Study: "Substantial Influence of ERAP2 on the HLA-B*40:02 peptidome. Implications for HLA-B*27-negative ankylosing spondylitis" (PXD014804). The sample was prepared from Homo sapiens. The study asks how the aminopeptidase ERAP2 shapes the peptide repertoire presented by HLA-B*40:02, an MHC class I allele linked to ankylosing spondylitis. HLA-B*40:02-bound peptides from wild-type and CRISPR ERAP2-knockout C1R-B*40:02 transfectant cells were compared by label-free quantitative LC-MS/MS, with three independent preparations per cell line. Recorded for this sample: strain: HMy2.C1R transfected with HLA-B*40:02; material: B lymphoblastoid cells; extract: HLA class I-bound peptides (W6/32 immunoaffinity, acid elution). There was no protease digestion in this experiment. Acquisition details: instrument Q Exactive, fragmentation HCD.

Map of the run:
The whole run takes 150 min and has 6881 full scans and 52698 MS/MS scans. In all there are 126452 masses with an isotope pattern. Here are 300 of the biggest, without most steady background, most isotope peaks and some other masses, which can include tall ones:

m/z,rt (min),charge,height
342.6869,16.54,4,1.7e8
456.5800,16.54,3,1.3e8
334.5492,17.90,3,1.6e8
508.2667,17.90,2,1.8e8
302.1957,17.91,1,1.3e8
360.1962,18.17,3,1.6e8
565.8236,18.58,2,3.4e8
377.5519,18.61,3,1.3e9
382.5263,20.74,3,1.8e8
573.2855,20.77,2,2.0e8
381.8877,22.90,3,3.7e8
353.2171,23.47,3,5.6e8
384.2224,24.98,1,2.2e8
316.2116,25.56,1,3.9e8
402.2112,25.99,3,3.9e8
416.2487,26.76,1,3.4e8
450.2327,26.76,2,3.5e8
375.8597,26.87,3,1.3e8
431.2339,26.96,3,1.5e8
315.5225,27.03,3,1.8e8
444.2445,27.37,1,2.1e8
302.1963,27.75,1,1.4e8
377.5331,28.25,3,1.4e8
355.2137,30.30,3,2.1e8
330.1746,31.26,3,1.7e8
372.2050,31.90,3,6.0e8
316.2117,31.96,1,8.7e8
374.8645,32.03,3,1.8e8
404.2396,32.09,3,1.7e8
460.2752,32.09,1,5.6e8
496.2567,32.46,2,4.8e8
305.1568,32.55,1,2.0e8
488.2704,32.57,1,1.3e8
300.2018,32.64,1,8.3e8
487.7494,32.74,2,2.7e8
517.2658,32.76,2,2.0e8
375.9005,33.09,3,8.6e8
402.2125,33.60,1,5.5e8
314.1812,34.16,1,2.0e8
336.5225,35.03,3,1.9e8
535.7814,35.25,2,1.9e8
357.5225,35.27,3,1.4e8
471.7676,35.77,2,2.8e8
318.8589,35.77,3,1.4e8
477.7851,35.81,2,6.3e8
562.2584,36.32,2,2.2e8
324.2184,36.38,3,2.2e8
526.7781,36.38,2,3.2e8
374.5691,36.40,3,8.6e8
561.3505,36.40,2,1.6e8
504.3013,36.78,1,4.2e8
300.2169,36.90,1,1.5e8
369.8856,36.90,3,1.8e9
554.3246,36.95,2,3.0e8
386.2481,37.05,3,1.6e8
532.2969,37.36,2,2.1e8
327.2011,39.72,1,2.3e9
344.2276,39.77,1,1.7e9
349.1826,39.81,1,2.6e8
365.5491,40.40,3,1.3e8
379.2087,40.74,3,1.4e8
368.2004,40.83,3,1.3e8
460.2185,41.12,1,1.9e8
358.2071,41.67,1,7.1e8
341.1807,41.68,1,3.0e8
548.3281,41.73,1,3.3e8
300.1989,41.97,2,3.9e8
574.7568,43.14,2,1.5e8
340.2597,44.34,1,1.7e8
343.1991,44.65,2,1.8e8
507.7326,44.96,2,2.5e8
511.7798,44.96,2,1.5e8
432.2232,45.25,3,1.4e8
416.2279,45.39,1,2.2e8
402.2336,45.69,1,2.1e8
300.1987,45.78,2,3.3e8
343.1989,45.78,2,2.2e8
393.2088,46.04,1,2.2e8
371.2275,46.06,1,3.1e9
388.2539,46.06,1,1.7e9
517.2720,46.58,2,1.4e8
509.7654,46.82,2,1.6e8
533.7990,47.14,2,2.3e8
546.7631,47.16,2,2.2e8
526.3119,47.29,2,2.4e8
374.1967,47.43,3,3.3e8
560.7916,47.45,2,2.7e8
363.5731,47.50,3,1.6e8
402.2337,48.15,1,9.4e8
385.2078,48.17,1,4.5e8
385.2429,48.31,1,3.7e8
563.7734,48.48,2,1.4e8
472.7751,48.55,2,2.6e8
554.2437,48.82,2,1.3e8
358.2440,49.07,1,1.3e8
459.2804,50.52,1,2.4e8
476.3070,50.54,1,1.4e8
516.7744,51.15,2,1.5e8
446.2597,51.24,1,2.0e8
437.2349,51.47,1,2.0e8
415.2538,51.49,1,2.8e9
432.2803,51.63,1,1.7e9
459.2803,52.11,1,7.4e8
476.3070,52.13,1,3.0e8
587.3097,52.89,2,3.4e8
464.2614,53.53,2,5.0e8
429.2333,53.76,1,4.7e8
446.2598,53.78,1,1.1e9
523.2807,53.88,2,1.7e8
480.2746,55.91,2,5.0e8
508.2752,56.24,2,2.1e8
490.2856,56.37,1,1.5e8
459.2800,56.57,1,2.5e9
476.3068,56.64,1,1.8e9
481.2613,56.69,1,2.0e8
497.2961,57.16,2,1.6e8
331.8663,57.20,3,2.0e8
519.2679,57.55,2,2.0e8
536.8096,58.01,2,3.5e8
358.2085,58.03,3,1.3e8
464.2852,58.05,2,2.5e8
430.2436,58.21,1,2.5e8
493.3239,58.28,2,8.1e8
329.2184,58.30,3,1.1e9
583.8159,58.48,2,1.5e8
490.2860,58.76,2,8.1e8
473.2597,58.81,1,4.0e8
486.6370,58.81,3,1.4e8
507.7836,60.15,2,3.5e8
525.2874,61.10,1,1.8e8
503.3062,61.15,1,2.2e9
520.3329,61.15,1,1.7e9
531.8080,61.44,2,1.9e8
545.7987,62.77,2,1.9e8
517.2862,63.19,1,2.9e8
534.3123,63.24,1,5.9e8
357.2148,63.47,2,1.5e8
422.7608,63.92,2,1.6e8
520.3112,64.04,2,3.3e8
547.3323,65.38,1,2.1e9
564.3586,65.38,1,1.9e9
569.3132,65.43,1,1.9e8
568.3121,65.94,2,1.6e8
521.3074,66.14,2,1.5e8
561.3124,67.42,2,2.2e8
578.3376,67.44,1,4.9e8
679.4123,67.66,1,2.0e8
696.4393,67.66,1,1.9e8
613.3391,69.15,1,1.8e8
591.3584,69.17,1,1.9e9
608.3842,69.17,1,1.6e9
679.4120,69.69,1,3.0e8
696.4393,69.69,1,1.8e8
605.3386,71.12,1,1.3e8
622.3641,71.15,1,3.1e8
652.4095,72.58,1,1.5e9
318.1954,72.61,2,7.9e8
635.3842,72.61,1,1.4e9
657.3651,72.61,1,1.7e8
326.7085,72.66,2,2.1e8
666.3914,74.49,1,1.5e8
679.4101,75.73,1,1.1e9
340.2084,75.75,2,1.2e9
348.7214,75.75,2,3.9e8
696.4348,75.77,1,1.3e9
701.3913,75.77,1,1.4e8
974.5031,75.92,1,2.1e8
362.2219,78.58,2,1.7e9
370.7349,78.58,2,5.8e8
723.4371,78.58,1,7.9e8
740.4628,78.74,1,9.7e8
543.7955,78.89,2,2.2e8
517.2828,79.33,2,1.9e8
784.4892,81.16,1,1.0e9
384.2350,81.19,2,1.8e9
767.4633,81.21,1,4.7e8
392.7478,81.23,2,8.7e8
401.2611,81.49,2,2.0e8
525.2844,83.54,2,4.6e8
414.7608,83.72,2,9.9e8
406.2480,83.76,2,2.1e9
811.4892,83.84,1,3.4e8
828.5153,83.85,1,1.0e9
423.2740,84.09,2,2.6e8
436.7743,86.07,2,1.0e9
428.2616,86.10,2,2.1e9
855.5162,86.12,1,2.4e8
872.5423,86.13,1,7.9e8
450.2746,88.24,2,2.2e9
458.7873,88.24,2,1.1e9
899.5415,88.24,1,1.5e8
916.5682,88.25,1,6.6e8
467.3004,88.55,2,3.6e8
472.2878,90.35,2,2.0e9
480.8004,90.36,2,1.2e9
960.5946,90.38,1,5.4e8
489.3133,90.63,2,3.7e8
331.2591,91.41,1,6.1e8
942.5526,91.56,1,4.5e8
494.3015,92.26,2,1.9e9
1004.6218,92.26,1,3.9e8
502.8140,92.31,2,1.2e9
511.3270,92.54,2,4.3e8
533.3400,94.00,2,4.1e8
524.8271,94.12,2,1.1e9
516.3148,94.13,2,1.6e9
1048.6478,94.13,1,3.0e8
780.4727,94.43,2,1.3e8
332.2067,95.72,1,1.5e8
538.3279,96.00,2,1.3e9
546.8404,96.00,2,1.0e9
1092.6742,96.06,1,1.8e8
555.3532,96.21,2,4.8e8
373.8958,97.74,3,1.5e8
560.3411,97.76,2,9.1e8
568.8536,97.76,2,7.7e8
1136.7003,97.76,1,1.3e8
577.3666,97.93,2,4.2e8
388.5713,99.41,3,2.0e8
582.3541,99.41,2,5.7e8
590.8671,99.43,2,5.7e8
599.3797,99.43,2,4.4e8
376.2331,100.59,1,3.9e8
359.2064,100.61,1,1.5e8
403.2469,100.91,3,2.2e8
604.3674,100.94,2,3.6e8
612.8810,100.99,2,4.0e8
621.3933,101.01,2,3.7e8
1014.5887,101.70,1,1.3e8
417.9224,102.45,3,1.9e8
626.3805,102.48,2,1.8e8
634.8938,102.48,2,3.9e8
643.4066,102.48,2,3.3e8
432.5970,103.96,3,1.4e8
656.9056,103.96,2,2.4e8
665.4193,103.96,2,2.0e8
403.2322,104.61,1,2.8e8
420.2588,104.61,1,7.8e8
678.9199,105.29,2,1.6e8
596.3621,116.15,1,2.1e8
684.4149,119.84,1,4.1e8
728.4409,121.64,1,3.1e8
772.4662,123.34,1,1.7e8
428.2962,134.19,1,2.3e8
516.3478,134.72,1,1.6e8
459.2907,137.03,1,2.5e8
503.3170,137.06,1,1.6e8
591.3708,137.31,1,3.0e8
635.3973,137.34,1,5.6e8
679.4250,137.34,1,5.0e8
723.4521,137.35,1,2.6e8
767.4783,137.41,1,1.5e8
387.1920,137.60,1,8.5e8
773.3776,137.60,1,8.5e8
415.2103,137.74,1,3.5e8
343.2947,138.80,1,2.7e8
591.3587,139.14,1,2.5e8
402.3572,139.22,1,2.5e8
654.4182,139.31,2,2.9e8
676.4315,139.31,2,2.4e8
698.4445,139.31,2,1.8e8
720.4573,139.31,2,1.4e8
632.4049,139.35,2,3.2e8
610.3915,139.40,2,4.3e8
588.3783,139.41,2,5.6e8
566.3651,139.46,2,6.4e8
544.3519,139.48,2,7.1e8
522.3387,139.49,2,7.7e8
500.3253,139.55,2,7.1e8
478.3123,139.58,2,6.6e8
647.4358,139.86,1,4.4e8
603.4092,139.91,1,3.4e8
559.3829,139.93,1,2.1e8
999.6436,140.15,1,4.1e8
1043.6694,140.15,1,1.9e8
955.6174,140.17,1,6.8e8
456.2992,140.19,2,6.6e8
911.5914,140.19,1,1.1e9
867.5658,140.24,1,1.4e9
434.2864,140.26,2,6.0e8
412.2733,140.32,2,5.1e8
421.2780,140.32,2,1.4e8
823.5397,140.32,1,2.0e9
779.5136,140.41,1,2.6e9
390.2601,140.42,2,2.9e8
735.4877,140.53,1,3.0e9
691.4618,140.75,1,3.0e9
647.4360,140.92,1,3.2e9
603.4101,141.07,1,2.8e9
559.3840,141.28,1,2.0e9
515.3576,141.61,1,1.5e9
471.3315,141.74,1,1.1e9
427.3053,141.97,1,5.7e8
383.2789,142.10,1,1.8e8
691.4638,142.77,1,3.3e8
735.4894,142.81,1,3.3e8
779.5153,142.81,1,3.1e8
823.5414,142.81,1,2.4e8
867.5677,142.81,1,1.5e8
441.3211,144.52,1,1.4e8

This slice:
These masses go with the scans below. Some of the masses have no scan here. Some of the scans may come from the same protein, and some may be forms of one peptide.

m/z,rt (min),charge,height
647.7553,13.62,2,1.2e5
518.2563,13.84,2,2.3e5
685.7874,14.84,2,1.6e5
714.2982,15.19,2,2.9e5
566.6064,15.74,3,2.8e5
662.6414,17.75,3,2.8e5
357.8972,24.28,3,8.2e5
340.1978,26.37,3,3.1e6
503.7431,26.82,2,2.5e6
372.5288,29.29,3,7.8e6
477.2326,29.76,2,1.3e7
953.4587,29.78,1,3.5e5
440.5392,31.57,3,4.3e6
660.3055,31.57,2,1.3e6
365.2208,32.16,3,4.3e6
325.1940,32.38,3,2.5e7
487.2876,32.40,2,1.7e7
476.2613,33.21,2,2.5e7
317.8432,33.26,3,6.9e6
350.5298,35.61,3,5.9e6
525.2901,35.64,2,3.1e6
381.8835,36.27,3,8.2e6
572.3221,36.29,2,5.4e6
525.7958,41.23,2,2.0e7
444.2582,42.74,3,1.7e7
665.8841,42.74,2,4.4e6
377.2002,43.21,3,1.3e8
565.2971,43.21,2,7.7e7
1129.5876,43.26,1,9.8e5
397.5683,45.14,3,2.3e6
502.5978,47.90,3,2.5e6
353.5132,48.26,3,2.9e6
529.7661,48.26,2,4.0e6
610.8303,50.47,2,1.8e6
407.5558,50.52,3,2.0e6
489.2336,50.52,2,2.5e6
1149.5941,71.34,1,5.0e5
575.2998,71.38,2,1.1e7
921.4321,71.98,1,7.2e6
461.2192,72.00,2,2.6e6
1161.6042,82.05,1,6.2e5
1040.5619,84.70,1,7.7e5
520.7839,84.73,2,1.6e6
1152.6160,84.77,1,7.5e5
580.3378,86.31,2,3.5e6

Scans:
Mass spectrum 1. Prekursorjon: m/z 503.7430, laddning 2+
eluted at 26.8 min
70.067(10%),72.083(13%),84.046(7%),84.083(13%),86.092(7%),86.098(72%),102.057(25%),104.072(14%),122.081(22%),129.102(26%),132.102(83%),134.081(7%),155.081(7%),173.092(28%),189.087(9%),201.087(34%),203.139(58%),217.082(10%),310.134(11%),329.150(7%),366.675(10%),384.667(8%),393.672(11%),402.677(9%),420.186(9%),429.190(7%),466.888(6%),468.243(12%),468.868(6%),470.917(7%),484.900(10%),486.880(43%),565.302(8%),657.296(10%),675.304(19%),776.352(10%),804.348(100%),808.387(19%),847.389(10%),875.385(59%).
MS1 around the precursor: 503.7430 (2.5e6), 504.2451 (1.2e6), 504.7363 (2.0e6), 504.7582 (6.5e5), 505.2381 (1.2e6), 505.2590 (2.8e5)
Assigned peaks:
132.102 → y1 +L
203.139 → y2 +A
217.082 → b2 +SE
675.304 → b6
804.348 → b7 +E
402.677 → b7++
875.385 → b8 +A
657.296 → b6-H2O
329.150 → b6-H2O++
393.672 → b7-H2O++
429.190 → b8-H2O++
189.087 → a2
776.352 → a7
847.389 → a8
173.092 → EA-CO internal
201.087 → EA internal
86.098 → immonium L/I
Peptide: SERNSTEAL
Reliability: highly likely

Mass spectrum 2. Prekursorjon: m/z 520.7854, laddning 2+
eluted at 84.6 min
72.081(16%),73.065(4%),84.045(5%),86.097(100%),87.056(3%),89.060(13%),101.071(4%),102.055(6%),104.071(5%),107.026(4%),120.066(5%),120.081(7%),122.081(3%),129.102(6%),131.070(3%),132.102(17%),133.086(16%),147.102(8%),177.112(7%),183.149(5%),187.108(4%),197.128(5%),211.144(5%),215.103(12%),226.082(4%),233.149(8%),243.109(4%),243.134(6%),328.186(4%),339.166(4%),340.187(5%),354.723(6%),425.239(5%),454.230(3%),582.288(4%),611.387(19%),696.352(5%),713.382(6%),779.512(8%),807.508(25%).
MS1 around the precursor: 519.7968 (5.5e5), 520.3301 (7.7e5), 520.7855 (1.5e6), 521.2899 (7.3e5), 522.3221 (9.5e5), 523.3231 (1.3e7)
Assigned peaks:
132.102 → y1 +L
713.382 → y6
215.103 → b2 +VD
328.186 → b3 +L
425.239 → b4 +P
243.134 → y2-NH3
696.352 → y6-NH3
187.108 → a2
183.149 → LP-CO internal
211.144 → LP internal
243.109 → NQ internal
340.187 → PIE internal
454.230 → PIEN internal
582.288 → PIENQ internal
72.081 → immonium V
84.045 → immonium E-H2O
86.097 → immonium L/I
87.056 → immonium N
101.071 → immonium Q
102.055 → immonium E
Peptide: VDLPIENQL
Reliability: almost certain

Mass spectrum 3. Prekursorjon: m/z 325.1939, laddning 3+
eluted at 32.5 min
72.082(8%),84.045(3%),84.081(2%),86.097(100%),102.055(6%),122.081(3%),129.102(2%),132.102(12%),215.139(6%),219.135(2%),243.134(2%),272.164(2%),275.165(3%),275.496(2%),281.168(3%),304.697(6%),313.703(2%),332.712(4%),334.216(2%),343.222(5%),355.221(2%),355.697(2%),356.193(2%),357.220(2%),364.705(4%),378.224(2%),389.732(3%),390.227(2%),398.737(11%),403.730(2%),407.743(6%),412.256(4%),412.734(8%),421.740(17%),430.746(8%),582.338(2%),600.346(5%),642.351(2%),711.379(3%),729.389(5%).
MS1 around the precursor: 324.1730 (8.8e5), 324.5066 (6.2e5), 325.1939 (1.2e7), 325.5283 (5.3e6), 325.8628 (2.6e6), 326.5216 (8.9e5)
Assigned peaks:
132.102 → y1 +L
219.135 → y2 +S
430.746 → y7++
243.134 → b2 +LE
313.703 → b5++ +RKV
378.224 → b6++ +E
421.740 → b7++ +S
357.220 → y6-H2O++
304.697 → b5-H2O++
412.734 → b7-H2O++
215.139 → a2
72.082 → immonium V
84.045 → immonium E-H2O
84.081 → immonium K-NH3
86.097 → immonium L/I
102.055 → immonium E
Peptide: LERKVESL
Reliability: almost certain

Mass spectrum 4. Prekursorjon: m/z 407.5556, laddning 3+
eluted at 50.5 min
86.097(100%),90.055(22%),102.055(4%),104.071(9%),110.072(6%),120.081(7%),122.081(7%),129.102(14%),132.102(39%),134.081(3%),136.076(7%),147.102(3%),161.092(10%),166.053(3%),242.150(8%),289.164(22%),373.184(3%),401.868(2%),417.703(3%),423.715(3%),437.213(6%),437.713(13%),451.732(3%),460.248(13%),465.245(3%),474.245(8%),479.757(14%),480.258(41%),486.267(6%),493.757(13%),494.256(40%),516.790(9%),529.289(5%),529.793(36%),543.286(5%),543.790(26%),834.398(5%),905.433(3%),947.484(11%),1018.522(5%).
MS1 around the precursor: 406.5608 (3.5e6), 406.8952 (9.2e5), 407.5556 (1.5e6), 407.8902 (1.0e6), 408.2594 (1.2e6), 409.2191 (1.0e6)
Assigned peaks:
90.055 → y1 +A
161.092 → y2 +A
834.398 → b7
417.703 → b7++
947.484 → b8 +I
474.245 → b8++
86.097 → immonium L/I
102.055 → immonium E
120.081 → immonium F
Peptide: KEFKGDEILAA
Reliability: highly likely

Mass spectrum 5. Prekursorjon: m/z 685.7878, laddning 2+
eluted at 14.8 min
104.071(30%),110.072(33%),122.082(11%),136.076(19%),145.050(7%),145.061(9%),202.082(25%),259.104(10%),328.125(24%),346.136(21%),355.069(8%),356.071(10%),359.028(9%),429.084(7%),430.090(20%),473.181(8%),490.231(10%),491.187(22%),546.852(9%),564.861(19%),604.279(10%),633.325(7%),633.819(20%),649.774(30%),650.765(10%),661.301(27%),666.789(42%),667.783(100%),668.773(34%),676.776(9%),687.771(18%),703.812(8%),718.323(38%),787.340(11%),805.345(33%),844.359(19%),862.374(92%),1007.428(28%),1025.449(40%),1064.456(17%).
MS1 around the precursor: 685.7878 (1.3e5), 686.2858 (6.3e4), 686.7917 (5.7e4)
Assigned peaks:
490.231 → y6
604.279 → y8 +GG
661.301 → y9 +G
718.323 → y10 +G
805.345 → y11 +S
862.374 → y12 +G
1025.449 → y13 +Y
145.061 → b2 +SG
202.082 → b3 +G
259.104 → b4 +G
346.136 → b5 +S
787.340 → y11-H2O
844.359 → y12-H2O
1007.428 → y13-H2O
328.125 → b5-H2O
491.187 → b6-H2O
676.776 → precursor-H2O++
136.076 → immonium Y
Peptide: SGGGSYGSGGGGGGGRGS
Reliability: almost certain

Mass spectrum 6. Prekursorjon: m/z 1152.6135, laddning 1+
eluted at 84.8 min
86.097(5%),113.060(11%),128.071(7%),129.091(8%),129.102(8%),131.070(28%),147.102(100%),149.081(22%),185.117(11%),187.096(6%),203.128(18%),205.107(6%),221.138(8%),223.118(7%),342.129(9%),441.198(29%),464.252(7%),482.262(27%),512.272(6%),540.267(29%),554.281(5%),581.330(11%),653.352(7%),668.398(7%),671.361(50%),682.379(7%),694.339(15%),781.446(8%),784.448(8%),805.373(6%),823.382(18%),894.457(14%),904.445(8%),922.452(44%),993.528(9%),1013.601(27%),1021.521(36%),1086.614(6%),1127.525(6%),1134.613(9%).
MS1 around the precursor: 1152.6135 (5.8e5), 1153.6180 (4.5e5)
Assigned peaks:
671.361 → y6
784.448 → y7 +L
482.262 → b4
694.339 → b6 +PD
823.382 → b7 +E
922.452 → b8 +V
1021.521 → b9 +V
653.352 → y6-H2O
805.373 → b7-H2O
904.445 → b8-H2O
894.457 → a8
993.528 → a9
1134.613 → precursor-H2O
342.129 → PDE internal
441.198 → PDEV internal
540.267 → PDEVV internal
86.097 → immonium L/I
Peptide: (-17.03)-QEKLPDEVVL
Reliability: almost certain

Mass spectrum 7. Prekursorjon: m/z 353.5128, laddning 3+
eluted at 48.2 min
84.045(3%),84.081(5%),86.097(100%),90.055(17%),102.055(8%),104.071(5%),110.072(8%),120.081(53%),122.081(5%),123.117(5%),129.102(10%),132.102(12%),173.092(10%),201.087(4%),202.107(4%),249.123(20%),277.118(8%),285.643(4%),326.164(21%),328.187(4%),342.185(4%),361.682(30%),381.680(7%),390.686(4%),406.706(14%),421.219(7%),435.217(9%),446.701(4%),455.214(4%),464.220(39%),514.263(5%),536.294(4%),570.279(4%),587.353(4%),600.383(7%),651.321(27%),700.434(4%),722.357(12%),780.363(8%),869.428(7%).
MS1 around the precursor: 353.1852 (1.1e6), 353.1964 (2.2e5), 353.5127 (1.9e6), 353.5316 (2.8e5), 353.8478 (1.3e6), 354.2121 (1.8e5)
Assigned peaks:
132.102 → y1 +L
277.118 → b2 +FE
570.279 → b4 +HR
285.643 → b4++
342.185 → b5++ +I
406.706 → b6++ +E
464.220 → b7++ +D
455.214 → b7-H2O++
249.123 → a2
514.263 → RIED internal
536.294 → EHRI internal
84.045 → immonium E-H2O
86.097 → immonium L/I
102.055 → immonium E
110.072 → immonium H
120.081 → immonium F
Peptide: FEHRIEDL
Reliability: almost certain

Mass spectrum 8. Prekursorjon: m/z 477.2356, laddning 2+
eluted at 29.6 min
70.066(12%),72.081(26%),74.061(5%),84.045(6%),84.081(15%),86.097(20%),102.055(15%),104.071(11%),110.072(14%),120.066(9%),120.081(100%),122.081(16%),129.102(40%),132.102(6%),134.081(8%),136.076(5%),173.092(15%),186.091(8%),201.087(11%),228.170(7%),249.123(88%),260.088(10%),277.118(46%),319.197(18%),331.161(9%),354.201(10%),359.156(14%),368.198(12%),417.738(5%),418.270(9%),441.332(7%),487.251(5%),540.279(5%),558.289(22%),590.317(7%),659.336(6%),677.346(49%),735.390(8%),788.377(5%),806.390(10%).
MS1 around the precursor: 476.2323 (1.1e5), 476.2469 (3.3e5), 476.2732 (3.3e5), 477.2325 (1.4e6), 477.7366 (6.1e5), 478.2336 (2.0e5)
Assigned peaks:
120.066 → y1 +T
319.197 → y3 +KA
418.270 → y4 +V
590.317 → y6 +GD
677.346 → y7 +S
806.390 → y8 +E
277.118 → b2 +FE
102.055 → y1-H2O
173.092 → y2-H2O
659.336 → y7-H2O
788.377 → y8-H2O
249.123 → a2
228.170 → VK internal
260.088 → SGD internal
359.156 → SGDV internal
72.081 → immonium V
74.061 → immonium T
84.045 → immonium E-H2O
84.081 → immonium K-NH3
120.081 → immonium F
Peptide: FESGDVKAT
Reliability: highly likely

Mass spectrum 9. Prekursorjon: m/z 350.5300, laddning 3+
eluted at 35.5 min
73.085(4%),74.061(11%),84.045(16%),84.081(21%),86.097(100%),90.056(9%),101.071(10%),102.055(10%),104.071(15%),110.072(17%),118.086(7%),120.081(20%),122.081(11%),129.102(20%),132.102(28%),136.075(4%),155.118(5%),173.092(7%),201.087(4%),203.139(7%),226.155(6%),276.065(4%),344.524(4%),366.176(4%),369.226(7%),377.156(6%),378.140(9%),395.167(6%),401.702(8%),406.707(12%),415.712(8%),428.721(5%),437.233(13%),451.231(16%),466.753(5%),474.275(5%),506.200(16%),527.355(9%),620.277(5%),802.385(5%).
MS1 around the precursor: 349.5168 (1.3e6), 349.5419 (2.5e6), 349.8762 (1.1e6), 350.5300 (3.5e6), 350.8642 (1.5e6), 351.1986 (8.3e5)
Assigned peaks:
132.102 → y1 +L
203.139 → y2 +A
527.355 → y5 +PKV
395.167 → b3 +QEH
620.277 → b5 +QP
377.156 → b3-H2O
378.140 → b3-NH3
506.200 → b4-NH3
366.176 → b6-NH3++
415.712 → b7-NH3++
451.231 → b8-NH3++
101.071 → a1
344.524 → precursor-H2O+++
226.155 → PK internal
84.045 → immonium E-H2O
84.081 → immonium K-NH3
86.097 → immonium L/I
102.055 → immonium E
110.072 → immonium H
Peptide: QEHQPKVAL
Reliability: almost certain

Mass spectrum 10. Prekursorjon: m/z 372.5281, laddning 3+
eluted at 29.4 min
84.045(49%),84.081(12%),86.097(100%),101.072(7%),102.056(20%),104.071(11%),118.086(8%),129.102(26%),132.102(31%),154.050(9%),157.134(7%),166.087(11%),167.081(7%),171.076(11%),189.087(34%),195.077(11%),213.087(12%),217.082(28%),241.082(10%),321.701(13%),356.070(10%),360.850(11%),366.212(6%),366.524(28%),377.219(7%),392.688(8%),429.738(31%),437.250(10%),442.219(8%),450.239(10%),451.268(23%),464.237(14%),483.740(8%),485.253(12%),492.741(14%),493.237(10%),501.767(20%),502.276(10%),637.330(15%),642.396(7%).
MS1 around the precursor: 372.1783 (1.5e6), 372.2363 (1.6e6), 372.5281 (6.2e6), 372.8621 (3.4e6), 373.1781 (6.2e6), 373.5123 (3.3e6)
Assigned peaks:
132.102 → y1 +L
642.396 → y5
321.701 → y5++
429.738 → y7++ +SE
492.741 → b8++
377.219 → y6-H2O++
485.253 → y8-H2O++
241.082 → b2-NH3
483.740 → b8-H2O++
101.072 → a1
366.524 → precursor-H2O+++
84.045 → immonium E-H2O
84.081 → immonium K-NH3
86.097 → immonium L/I
102.056 → immonium E
Peptide: QESEERPKL
Reliability: highly likely

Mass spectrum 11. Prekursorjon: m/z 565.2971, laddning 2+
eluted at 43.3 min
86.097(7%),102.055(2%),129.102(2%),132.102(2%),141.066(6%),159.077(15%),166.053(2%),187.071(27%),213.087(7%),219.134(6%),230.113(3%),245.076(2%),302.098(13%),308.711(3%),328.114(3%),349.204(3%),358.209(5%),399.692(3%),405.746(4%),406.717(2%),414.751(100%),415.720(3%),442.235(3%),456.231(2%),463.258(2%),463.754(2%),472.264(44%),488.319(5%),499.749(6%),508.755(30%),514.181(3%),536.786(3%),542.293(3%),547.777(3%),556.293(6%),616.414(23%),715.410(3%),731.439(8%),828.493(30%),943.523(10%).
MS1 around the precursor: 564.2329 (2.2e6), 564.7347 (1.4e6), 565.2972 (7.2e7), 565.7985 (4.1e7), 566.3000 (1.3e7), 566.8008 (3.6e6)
Assigned peaks:
132.102 → y1 +I
219.134 → y2 +S
488.319 → y4 +RI
616.414 → y5 +K
308.711 → y5++
731.439 → y6 +D
828.493 → y7 +P
414.751 → y7++
943.523 → y8 +D
472.264 → y8++
536.786 → y9++ +E
187.071 → b2 +GE
302.098 → b3 +D
514.181 → b5 +PD
399.692 → b7++ +KR
456.231 → b8++ +I
499.749 → b9++ +S
405.746 → y7-H2O++
463.258 → y8-H2O++
463.754 → y8-NH3++
159.077 → a2
556.293 → precursor-H2O++
213.087 → DP internal
245.076 → ED internal
328.114 → DPD internal
86.097 → immonium L/I
102.055 → immonium E
Peptide: GEDPDKRISI
Reliability: almost certain

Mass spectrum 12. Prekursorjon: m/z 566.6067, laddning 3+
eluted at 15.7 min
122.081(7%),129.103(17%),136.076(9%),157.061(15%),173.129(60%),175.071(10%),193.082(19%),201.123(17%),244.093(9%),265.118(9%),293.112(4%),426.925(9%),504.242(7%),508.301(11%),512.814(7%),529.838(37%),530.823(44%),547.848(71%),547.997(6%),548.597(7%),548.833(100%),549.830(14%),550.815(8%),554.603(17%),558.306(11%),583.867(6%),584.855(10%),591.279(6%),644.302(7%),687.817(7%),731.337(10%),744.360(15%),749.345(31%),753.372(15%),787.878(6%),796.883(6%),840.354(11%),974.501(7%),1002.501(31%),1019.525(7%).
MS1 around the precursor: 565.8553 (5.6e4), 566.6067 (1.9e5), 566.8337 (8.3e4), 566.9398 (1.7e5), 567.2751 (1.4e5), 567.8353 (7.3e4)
Assigned peaks:
193.082 → y2 +SS
749.345 → y18++
201.123 → b2 +SI
1002.501 → b12
753.372 → b18++
796.883 → b19++ +S
175.071 → y2-H2O
744.360 → b18-H2O++
787.878 → b19-H2O++
173.129 → a2
974.501 → a12
Peptide: SIGGRGSSSGGVKSSGGSSS
Reliability: about even

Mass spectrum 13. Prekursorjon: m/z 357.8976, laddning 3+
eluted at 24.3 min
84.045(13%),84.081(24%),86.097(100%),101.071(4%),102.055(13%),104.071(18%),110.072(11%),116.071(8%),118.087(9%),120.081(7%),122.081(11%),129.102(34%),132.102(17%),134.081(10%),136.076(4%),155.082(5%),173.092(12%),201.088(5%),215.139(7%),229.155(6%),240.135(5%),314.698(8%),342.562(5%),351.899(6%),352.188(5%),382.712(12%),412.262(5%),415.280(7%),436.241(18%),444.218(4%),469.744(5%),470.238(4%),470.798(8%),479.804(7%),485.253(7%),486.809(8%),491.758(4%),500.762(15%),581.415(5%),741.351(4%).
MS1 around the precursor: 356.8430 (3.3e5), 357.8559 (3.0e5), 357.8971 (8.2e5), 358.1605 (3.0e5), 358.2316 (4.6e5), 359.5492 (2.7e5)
Assigned peaks:
118.087 → y1 +V
415.280 → y7++
479.804 → y8++ +E
470.798 → y8-H2O++
215.139 → a2
351.899 → precursor-H2O+++
84.045 → immonium E-H2O
84.081 → immonium K-NH3
86.097 → immonium L/I
102.055 → immonium E
Peptide: LEKKVEKVV
Reliability: more likely than not

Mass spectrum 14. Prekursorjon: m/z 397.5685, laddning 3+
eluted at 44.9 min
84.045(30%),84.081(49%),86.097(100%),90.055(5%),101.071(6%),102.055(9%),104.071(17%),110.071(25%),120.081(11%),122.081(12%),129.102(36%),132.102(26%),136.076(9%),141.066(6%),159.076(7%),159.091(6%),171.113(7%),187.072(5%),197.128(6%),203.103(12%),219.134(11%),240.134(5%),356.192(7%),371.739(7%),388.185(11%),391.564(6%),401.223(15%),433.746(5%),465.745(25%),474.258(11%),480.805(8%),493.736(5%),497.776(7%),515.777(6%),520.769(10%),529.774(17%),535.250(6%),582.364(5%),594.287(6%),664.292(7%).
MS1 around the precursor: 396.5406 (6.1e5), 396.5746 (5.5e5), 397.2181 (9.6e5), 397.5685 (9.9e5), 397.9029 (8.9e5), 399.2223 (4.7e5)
Assigned peaks:
132.102 → y1 +L
219.134 → y2 +S
356.192 → y3 +H
582.364 → y5 +LI
480.805 → y8++ +HKI
203.103 → a2
391.564 → precursor-H2O+++
84.045 → immonium E-H2O
84.081 → immonium K-NH3
86.097 → immonium L/I
102.055 → immonium E
110.071 → immonium H
Peptide: TEHKILIHSL
Reliability: almost certain

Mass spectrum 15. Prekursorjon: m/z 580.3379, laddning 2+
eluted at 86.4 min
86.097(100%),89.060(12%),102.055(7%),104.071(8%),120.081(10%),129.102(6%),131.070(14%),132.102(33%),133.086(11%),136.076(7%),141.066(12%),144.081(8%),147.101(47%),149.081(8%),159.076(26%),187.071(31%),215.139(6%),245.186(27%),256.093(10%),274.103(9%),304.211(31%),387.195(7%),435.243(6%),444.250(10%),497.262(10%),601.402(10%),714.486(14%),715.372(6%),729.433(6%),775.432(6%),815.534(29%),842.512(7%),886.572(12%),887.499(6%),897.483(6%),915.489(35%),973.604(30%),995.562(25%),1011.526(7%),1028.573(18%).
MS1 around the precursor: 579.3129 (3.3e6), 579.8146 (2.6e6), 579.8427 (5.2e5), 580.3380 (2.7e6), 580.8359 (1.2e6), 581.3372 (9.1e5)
Assigned peaks:
132.102 → y1 +L
245.186 → y2 +L
601.402 → y5 +RSL
714.486 → y6 +L
815.534 → y7 +T
886.572 → y8 +A
973.604 → y9 +S
187.071 → b2 +GE
274.103 → b3 +S
715.372 → b7
915.489 → b9 +SL
1028.573 → b10 +L
256.093 → b3-H2O
897.483 → b9-H2O
159.076 → a2
887.499 → a9
215.139 → TL internal
86.097 → immonium L/I
102.055 → immonium E
Peptide: GESATLRSLLL
Reliability: almost certain

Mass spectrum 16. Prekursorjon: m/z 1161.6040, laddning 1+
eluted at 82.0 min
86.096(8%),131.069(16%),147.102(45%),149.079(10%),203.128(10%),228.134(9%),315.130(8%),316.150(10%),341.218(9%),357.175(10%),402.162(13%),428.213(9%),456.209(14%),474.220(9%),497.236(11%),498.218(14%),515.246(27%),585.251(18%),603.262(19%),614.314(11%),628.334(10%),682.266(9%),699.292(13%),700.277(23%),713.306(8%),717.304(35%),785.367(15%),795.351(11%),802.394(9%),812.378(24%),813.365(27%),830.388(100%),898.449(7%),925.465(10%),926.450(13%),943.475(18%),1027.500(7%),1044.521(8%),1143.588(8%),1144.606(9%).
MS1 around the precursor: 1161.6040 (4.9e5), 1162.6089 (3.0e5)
Assigned peaks:
316.150 → b3 +SEV
474.220 → b5 +SA
603.262 → b6 +E
717.304 → b7 +N
830.388 → b8 +I
943.475 → b9 +L
1044.521 → b10 +T
456.209 → b5-H2O
585.251 → b6-H2O
699.292 → b7-H2O
700.277 → b7-NH3
812.378 → b8-H2O
813.365 → b8-NH3
925.465 → b9-H2O
926.450 → b9-NH3
1027.500 → b10-NH3
802.394 → a8
1143.588 → precursor-H2O
228.134 → NI internal
315.130 → AEN internal
341.218 → NIL internal
357.175 → ENI internal
402.162 → SAEN internal
428.213 → AENI internal
86.096 → immonium L/I
Peptide: SEVSAENILTV
Reliability: almost certain

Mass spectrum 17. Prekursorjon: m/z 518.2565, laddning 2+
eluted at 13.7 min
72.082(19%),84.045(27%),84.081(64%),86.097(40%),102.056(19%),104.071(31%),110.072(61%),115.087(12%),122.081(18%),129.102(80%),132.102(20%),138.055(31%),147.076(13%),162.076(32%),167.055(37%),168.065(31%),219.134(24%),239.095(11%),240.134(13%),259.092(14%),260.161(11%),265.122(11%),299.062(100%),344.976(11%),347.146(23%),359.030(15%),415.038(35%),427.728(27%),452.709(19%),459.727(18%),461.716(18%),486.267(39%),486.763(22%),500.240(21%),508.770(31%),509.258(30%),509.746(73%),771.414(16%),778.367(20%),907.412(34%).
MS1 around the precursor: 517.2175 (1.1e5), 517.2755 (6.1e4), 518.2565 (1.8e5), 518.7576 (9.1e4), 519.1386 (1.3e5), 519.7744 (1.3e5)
Assigned peaks:
132.102 → y1 +L
219.134 → y2 +S
778.367 → y7
907.412 → y8 +E
452.709 → b8++
240.134 → b2-H2O
509.746 → precursor-NH3++
84.045 → immonium E-H2O
84.081 → immonium K-NH3
86.097 → immonium L/I
102.056 → immonium E
Peptide: KENRDSSSL
Reliability: almost certain

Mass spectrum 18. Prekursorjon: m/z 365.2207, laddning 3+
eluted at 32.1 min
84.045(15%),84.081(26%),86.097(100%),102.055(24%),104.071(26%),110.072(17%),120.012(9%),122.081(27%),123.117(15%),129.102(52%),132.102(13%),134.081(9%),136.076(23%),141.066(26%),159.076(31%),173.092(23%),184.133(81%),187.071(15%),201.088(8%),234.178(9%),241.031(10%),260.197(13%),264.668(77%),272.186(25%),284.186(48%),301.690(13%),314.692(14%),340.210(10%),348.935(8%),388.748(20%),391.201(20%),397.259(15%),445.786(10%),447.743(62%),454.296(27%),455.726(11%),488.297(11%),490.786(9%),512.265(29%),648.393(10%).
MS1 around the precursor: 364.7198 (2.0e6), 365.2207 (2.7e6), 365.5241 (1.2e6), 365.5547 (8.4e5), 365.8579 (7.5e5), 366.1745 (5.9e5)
Assigned peaks:
132.102 → y1 +I
260.197 → y2 +K
397.259 → y3 +H
454.296 → y7++
187.071 → b2 +GE
445.786 → y7-NH3++
159.076 → a2
84.045 → immonium E-H2O
84.081 → immonium K-NH3
86.097 → immonium L/I
102.055 → immonium E
110.072 → immonium H
Peptide: GEQRLIHKI
Reliability: almost certain

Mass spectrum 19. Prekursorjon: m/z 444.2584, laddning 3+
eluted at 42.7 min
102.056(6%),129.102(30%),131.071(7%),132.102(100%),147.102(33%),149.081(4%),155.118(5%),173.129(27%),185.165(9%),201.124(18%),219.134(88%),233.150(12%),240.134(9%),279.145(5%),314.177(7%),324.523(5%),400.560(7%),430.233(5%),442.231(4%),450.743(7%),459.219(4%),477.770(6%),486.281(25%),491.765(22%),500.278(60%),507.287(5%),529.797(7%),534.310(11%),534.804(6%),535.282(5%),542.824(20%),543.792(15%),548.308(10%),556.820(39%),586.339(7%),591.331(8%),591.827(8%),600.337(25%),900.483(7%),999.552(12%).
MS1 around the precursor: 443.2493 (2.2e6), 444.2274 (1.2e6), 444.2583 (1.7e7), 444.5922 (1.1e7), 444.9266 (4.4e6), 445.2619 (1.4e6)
Assigned peaks:
132.102 → y1 +L
219.134 → y2 +S
900.483 → b7
450.743 → b7++
999.552 → b8 +V
500.278 → b8++
556.820 → b9++ +I
600.337 → b10++ +S
201.124 → y2-H2O
240.134 → b2-H2O
442.231 → b7-NH3++
491.765 → b8-NH3++
548.308 → b9-NH3++
591.331 → b10-H2O++
591.827 → b10-NH3++
102.056 → immonium E
Peptide: KEKKEEQVISL
Reliability: highly likely

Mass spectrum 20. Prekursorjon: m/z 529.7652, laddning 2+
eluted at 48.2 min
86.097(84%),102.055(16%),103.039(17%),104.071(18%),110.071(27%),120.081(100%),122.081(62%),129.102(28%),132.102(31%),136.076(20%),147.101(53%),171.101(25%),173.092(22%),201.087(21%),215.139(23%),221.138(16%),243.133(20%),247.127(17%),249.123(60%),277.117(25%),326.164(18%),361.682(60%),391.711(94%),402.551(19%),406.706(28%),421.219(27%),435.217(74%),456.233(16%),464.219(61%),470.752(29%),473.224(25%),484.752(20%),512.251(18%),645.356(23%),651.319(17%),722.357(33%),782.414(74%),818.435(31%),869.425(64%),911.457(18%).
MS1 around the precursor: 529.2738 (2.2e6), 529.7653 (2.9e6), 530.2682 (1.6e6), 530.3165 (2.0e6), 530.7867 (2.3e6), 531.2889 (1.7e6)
The same neutral mass as scan 7, in a different charge state and at about the same time. Shared peaks include that scan's b2, b6++, b7++ and y1.
Assigned peaks:
132.102 → y1 +L
247.127 → y2 +D
645.356 → y5 +RIE
782.414 → y6 +H
391.711 → y6++
911.457 → y7 +E
456.233 → y7++
277.117 → b2 +FE
406.706 → b6++
464.219 → b7++ +D
249.123 → a2
215.139 → IE-CO internal
243.133 → IE internal
86.097 → immonium L/I
102.055 → immonium E
110.071 → immonium H
120.081 → immonium F
Peptide: FEHRIEDL
Reliability: almost certain

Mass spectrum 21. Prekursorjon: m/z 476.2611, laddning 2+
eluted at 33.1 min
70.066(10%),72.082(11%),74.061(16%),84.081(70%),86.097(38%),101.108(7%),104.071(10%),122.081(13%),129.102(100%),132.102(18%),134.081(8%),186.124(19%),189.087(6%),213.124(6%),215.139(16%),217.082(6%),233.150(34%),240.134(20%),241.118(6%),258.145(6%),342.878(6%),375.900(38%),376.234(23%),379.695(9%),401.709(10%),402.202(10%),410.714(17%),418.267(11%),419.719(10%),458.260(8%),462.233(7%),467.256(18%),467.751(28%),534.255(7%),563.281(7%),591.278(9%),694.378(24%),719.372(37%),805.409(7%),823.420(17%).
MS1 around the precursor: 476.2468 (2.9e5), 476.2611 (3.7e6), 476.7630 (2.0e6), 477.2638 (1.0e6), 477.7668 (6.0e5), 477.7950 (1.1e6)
Assigned peaks:
132.102 → y1 +L
233.150 → y2 +T
418.267 → y4 +GK
694.378 → y6 +FE
823.420 → y7 +E
258.145 → b2 +KE
534.255 → b4 +FE
591.278 → b5 +G
719.372 → b6 +K
410.714 → b7++ +T
215.139 → y2-H2O
805.409 → y7-H2O
240.134 → b2-H2O
241.118 → b2-NH3
401.709 → b7-H2O++
402.202 → b7-NH3++
101.108 → a1
563.281 → a5
467.256 → precursor-H2O++
467.751 → precursor-NH3++
186.124 → GK internal
462.233 → FEGK internal
74.061 → immonium T
84.081 → immonium K-NH3
86.097 → immonium L/I
Peptide: KEFEGKTL
Reliability: almost certain

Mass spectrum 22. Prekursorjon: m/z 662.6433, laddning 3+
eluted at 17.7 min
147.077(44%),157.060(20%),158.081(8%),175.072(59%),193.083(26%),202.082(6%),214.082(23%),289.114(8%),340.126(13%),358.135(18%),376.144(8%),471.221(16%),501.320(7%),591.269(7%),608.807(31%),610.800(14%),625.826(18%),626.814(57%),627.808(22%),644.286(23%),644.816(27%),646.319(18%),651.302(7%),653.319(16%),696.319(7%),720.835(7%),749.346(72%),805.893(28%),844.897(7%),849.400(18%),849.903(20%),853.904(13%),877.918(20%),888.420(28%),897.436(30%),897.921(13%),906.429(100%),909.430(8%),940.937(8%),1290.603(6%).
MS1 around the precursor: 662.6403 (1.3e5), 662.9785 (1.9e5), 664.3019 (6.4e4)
Assigned peaks:
193.083 → y2 +SS
696.319 → y8
909.430 → y11 +GGV
720.835 → y17++
749.346 → y18++ +G
805.893 → y19++ +I
849.400 → y20++ +S
877.918 → y21++ +G
906.429 → y22++ +G
175.072 → b2 +SS
289.114 → b4 +GG
376.144 → b5 +S
1290.603 → b16
853.904 → b21++
897.436 → b22++ +S
940.937 → b23++ +S
897.921 → y22-NH3++
157.060 → b2-H2O
214.082 → b3-H2O
358.135 → b5-H2O
471.221 → b6-H2O
844.897 → b21-H2O++
888.420 → b22-H2O++
147.077 → a2
202.082 → SGG internal
849.903 → y20++ iso1
Peptide: SSGGSIGGRGSSSGGVKSSGGSSS
Reliability: highly likely

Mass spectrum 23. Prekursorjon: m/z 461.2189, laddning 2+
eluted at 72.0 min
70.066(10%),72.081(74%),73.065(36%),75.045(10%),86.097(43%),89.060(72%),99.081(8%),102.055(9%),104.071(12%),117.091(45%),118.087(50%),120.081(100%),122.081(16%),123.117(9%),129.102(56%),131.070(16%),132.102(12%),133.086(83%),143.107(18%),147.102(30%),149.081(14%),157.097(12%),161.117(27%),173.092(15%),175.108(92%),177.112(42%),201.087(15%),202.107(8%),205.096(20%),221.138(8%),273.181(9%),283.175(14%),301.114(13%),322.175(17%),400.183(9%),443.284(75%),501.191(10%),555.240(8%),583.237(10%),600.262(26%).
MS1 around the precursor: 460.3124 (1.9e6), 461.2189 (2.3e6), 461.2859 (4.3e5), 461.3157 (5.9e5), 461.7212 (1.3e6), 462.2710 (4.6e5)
Assigned peaks:
118.087 → y1 +V
175.108 → y2 +G
322.175 → y3 +F
201.087 → b2 +AE
501.191 → b5 +GEN
600.262 → b6 +V
157.097 → y2-H2O
583.237 → b6-NH3
173.092 → a2
301.114 → GEN internal
400.183 → GENV internal
72.081 → immonium V
102.055 → immonium E
120.081 → immonium F
Peptide: AEGENVFGV
Reliability: almost certain

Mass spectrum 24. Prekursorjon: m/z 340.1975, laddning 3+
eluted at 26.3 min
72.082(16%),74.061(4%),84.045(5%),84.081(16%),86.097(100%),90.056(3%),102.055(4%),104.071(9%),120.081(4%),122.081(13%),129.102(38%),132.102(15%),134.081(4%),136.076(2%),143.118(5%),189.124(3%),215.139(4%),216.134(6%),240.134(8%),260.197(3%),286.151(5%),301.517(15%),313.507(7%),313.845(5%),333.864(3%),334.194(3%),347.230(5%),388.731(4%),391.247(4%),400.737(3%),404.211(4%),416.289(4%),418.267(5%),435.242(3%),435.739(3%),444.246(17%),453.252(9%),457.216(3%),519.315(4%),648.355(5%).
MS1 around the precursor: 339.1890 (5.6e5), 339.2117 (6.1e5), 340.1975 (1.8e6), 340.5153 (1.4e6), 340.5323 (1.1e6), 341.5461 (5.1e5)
Assigned peaks:
132.102 → y1 +L
260.197 → y2 +K
347.230 → y3 +S
418.267 → y4 +A
519.315 → y5 +T
648.355 → y6 +E
388.731 → y7++ +K
453.252 → y8++ +E
444.246 → b8++
435.242 → b8-H2O++
215.139 → a2
334.194 → precursor-H2O+++
216.134 → SK internal
74.061 → immonium T
84.045 → immonium E-H2O
84.081 → immonium K-NH3
86.097 → immonium L/I
102.055 → immonium E
Peptide: LEKETASKL
Reliability: almost certain

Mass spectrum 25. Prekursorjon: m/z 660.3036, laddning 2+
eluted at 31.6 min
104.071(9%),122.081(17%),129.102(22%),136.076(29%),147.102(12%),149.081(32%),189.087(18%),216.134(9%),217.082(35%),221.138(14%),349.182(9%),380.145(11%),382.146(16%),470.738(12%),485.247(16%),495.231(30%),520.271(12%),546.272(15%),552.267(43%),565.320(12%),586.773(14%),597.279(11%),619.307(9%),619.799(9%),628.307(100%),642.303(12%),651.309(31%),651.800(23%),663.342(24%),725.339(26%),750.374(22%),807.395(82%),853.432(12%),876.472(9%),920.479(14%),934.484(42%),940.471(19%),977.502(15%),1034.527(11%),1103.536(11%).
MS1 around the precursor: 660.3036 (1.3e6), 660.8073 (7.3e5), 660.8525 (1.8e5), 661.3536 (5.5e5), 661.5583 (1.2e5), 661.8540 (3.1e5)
Assigned peaks:
597.279 → y4
725.339 → y5 +Q
853.432 → y6 +K
940.471 → y7 +S
470.738 → y7++
1103.536 → y8 +Y
552.267 → y8++
217.082 → b2 +SE
380.145 → b3 +Y
876.472 → y7-CH4SO
520.271 → y8-CH4SO++
189.087 → a2
628.307 → precursor-CH4SO++
651.309 → precursor-H2O++
651.800 → precursor-NH3++
136.076 → immonium Y
Peptide: SEYSKQM(+15.99)QRF
Reliability: almost certain

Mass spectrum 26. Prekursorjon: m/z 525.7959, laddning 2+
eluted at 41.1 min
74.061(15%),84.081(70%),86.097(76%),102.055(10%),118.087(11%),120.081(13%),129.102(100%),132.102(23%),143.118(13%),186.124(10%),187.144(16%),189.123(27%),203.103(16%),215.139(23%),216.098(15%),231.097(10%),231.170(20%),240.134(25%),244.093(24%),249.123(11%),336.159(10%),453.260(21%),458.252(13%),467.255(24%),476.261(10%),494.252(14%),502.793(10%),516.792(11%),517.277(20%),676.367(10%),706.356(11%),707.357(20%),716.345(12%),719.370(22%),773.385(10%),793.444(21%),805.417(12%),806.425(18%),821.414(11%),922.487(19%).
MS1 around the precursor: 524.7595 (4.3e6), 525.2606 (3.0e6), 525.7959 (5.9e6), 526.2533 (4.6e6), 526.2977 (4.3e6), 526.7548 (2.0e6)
Relative to scan 21, this peptide measures about 99.07 Da heavier. The peaks in common include that scan's b6. Shifted by that mass: that scan's y1 to 231.170 (y2 here), y6 to 793.444 (y7 here), y7 to 922.487 (y8 here).
Assigned peaks:
118.087 → y1 +V
231.170 → y2 +L
793.444 → y7
922.487 → y8 +E
719.370 → b6
467.255 → b8++ +TL
240.134 → b2-H2O
458.252 → b8-H2O++
516.792 → precursor-H2O++
517.277 → precursor-NH3++
74.061 → immonium T
84.081 → immonium K-NH3
86.097 → immonium L/I
102.055 → immonium E
120.081 → immonium F
Peptide: KEFEGKTLV
Reliability: almost certain

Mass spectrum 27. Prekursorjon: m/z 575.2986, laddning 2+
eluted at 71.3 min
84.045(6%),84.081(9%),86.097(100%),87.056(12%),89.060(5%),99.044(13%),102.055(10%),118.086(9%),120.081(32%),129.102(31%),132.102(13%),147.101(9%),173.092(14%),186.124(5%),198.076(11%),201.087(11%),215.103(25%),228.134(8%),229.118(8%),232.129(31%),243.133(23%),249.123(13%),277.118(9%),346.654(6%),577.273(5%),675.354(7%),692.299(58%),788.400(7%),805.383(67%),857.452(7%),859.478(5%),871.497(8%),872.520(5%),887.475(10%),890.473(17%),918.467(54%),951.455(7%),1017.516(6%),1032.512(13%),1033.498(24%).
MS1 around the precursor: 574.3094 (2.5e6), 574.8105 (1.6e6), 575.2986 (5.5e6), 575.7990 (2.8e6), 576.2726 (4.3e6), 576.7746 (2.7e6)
Assigned peaks:
118.086 → y1 +V
232.129 → y2 +N
577.273 → b4
692.299 → b5 +D
346.654 → b5++
805.383 → b6 +L
918.467 → b7 +L
1032.512 → b8 +N
215.103 → y2-NH3
890.473 → a7
228.134 → LN internal
229.118 → DL internal
84.045 → immonium E-H2O
86.097 → immonium L/I
87.056 → immonium N
102.055 → immonium E
Peptide: REYQDLLNV
Reliability: almost certain

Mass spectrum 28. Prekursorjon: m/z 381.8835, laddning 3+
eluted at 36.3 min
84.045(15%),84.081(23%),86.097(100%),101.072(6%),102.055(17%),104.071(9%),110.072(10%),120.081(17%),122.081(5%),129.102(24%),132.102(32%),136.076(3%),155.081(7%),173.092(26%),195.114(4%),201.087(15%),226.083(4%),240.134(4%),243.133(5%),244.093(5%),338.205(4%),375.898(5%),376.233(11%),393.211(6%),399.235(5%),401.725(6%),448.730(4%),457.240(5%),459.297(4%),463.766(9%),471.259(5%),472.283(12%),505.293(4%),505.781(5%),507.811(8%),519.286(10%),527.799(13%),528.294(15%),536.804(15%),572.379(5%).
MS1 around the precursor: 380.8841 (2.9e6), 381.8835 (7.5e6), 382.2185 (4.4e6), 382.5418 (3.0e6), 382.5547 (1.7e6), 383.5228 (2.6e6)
Assigned peaks:
132.102 → y1 +L
459.297 → y4 +KAQ
572.379 → y5 +L
472.283 → y8++ +NEK
536.804 → y9++ +E
201.087 → b2 +AE
243.133 → y2-NH3
463.766 → y8-NH3++
527.799 → y9-H2O++
528.294 → y9-NH3++
173.092 → a2
226.083 → EN-H2O internal
244.093 → EN internal
84.045 → immonium E-H2O
84.081 → immonium K-NH3
86.097 → immonium L/I
101.072 → immonium Q
102.055 → immonium E
Peptide: AENEKLKAQL
Reliability: almost certain

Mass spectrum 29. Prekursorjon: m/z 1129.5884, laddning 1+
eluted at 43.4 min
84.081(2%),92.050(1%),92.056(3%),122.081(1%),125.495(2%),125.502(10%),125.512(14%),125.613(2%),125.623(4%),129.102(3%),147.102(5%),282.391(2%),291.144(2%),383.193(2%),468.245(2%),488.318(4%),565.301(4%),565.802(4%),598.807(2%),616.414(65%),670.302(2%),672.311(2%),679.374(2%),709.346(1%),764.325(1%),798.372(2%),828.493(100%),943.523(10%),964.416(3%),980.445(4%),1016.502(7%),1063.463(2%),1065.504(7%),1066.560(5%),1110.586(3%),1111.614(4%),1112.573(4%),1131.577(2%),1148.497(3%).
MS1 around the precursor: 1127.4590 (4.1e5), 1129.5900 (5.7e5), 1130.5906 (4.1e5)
Same neutral mass as scan 11, in a different charge state and at about the same time. The peaks in common include that scan's y4, y5, y7 and y8.
Assigned peaks:
488.318 → y4
616.414 → y5 +K
828.493 → y7 +PD
943.523 → y8 +D
798.372 → b7
84.081 → immonium K-NH3
Peptide: GEDPDKRISI
Reliability: almost certain

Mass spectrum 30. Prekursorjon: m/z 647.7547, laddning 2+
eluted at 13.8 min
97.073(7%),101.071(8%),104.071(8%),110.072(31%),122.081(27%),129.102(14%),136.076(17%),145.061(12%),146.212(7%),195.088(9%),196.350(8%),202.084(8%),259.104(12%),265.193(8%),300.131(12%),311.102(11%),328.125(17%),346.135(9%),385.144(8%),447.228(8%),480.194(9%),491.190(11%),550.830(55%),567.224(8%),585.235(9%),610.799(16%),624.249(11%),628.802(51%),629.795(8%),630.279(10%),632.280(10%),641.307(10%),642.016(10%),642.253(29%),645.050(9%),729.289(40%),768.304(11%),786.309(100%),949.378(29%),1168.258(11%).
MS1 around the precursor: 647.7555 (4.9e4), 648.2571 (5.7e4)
Assigned peaks:
300.131 → y3 +HGS
585.235 → y8
642.253 → y9 +G
729.289 → y10 +S
786.309 → y11 +G
949.378 → y12 +Y
145.061 → b2 +SG
202.084 → b3 +G
259.104 → b4 +G
346.135 → b5 +S
567.224 → y8-H2O
624.249 → y9-H2O
768.304 → y11-H2O
328.125 → b5-H2O
491.190 → b6-H2O
195.088 → GH internal
110.072 → immonium H
136.076 → immonium Y
Peptide: SGGGSYGSGGGGGGHGS
Reliability: almost certain

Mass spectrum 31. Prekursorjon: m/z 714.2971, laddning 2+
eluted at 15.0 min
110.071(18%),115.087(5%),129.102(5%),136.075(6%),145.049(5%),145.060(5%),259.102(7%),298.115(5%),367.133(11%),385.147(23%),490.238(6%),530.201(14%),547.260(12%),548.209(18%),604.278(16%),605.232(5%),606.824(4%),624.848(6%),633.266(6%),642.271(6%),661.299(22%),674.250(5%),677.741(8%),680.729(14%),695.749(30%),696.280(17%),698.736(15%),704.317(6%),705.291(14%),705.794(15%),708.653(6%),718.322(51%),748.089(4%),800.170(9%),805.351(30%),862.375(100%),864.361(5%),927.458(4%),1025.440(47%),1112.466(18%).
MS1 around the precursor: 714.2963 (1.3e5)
Compared with scan 5, the neutral mass is about 57.02 Da heavier. Recurring here: scan 5's y6, y8, y9, y10, y11, y12 and y13. Shifted by that mass: scan 5's b3 to 259.102 (b4 here).
Assigned peaks:
490.238 → y6
547.260 → y7 +G
604.278 → y8 +G
661.299 → y9 +G
718.322 → y10 +G
805.351 → y11 +S
862.375 → y12 +G
1025.440 → y13 +Y
1112.466 → y14 +S
642.271 → y17++ +GGG
145.060 → b2 +GS
259.102 → b4 +GG
633.266 → b17++
298.115 → b5-H2O
385.147 → b6-H2O
548.209 → b7-H2O
605.232 → b8-H2O
705.291 → precursor-H2O++
136.075 → immonium Y
705.794 → precursor-H2O++ iso1
Peptide: GSGGGSYGSGGGGGGGRGS
Reliability: almost certain

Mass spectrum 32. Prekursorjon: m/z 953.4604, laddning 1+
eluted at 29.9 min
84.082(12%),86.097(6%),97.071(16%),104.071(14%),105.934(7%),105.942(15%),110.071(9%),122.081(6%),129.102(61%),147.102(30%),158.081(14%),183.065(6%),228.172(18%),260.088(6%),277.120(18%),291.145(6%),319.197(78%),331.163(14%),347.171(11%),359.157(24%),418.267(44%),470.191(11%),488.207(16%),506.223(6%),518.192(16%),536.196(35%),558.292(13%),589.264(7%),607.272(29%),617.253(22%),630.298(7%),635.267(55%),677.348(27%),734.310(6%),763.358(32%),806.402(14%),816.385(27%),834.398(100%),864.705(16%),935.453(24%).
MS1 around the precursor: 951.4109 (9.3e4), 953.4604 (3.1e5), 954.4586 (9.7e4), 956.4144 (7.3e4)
Same neutral mass as scan 8, in a different charge state and at about the same time. Shared peaks include scan 8's b2, y3, y4, y7 and y8.
Assigned peaks:
319.197 → y3 +KAT
418.267 → y4 +V
677.348 → y7 +SGD
806.402 → y8 +E
277.120 → b2 +FE
536.196 → b5 +SGD
635.267 → b6 +V
763.358 → b7 +K
834.398 → b8 +A
518.192 → b5-H2O
617.253 → b6-H2O
816.385 → b8-H2O
607.272 → a6
935.453 → precursor-H2O
228.172 → VK internal
260.088 → SGD internal
359.157 → SGDV internal
84.082 → immonium K-NH3
Peptide: FESGDVKAT
Reliability: almost certain

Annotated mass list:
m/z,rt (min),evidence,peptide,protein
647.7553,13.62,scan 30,SGGGSYGSGGGGGGHGS,"KRT1 (or a close relative), a contaminant"
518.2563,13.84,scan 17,KENRDSSSL,PPP1R12A
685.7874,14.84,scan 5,SGGGSYGSGGGGGGGRGS,"KRT1 (or a close relative), a contaminant"
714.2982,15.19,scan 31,GSGGGSYGSGGGGGGGRGS,"KRT1 (or a close relative), a contaminant"
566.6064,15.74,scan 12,SIGGRGSSSGGVKSSGGSSS (uncertain),"KRT1 (or a close relative), a contaminant, if the peptide is right"
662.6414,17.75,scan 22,SSGGSIGGRGSSSGGVKSSGGSSS,"KRT1 (or a close relative), a contaminant"
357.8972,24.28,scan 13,LEKKVEKVV (uncertain),"HSP90AA1, if the peptide is right"
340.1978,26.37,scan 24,LEKETASKL,ITSN2
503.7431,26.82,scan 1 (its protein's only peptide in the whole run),SERNSTEAL,RLIM (rests on one peptide)
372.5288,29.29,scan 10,QESEERPKL,HSPA4
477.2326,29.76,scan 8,FESGDVKAT,COMMD4
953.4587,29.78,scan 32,FESGDVKAT,COMMD4
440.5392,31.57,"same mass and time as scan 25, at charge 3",SEYSKQM(+15.99)QRF,HDAC2 (or a close relative)
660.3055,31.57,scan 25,SEYSKQM(+15.99)QRF,HDAC2 (or a close relative)
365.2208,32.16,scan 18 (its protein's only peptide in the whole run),GEQRLIHKI,IKBKB (rests on one peptide)
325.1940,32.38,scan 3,LERKVESL,VIM
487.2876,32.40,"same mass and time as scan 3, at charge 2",LERKVESL,VIM
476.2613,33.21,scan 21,KEFEGKTL,HSP90AA1 (or a close relative)
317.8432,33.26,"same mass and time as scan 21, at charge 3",KEFEGKTL,HSP90AA1 (or a close relative)
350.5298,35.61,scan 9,QEHQPKVAL,RPP40
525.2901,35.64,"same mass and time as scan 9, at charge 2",QEHQPKVAL,RPP40
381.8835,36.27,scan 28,AENEKLKAQL,PPP1R12A
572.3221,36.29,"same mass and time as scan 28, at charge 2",AENEKLKAQL,PPP1R12A
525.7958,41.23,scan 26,KEFEGKTLV,HSP90AA1 (or a close relative)
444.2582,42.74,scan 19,KEKKEEQVISL,RPS14
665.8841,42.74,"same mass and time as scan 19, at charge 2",KEKKEEQVISL,RPS14
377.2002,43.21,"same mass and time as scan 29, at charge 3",GEDPDKRISI,HDAC2
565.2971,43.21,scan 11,GEDPDKRISI,HDAC2
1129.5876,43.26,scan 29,GEDPDKRISI,HDAC2
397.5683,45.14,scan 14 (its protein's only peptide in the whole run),TEHKILIHSL,DENND4A (rests on one peptide)
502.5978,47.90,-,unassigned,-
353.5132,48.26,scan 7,FEHRIEDL,GCC2
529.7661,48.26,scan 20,FEHRIEDL,GCC2
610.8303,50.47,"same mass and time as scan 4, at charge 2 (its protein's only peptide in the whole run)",KEFKGDEILAA,PPIL2 (rests on one peptide)
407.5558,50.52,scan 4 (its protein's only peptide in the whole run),KEFKGDEILAA,PPIL2 (rests on one peptide)
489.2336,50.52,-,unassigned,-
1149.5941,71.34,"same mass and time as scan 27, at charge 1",REYQDLLNV,VIM (or a close relative)
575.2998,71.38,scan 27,REYQDLLNV,VIM (or a close relative)
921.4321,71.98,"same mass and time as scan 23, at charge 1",AEGENVFGV,RPS14
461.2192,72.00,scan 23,AEGENVFGV,RPS14
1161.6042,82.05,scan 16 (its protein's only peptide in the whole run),SEVSAENILTV,WASHC3 (rests on one peptide)
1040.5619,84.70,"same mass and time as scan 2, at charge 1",VDLPIENQL,HSPA4
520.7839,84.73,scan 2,VDLPIENQL,HSPA4
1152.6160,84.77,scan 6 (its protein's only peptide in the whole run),(-17.03)-QEKLPDEVVL,FBXO11 (rests on one peptide)
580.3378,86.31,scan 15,GESATLRSLLL,ZNHIT3

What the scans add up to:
- Scans 2 and 10: 2 peptides of Heat shock 70 kDa protein 4 (HSPA4, P34932). These scans cover residues 577-585 and 690-698 of its 840 residues.
- Scans 3 and 27: 2 peptides of Vimentin (VIM, P08670). These scans cover residues 220-227 and 381-389 of its 466 residues. 1 of the peptides could also come from a close relative.
- Scans 5, 22, 30 and 31: 4 peptides of Keratin, type II cytoskeletal 1 (KRT1, P04264), a common contaminant. These scans cover residues 533-551, 561-577 and 608-631 of its 644 residues. Scan 12 may belong here too.
- Scans 11, 25 and 29: 2 peptides of Histone deacetylase 2 (HDAC2, Q92769). These scans cover residues 86-95 and 399-408 of its 488 residues. 1 of the peptides could also come from a close relative.
- Scans 17 and 28: 2 peptides of Protein phosphatase 1 regulatory subunit 12A (PPP1R12A, O14974). These scans cover residues 514-522 and 941-950 of its 1030 residues.
- Scans 19 and 23: 2 peptides of Small ribosomal subunit protein uS11 (RPS14, P62263). These scans cover residues 7-17 and 22-30 of its 151 residues.
- Scans 21 and 26: 2 peptides of Heat shock protein HSP 90-alpha (HSP90AA1, P07900). These scans cover residues 534-542 of its 732 residues. Each could also come from a close relative. Scan 13 may belong here too.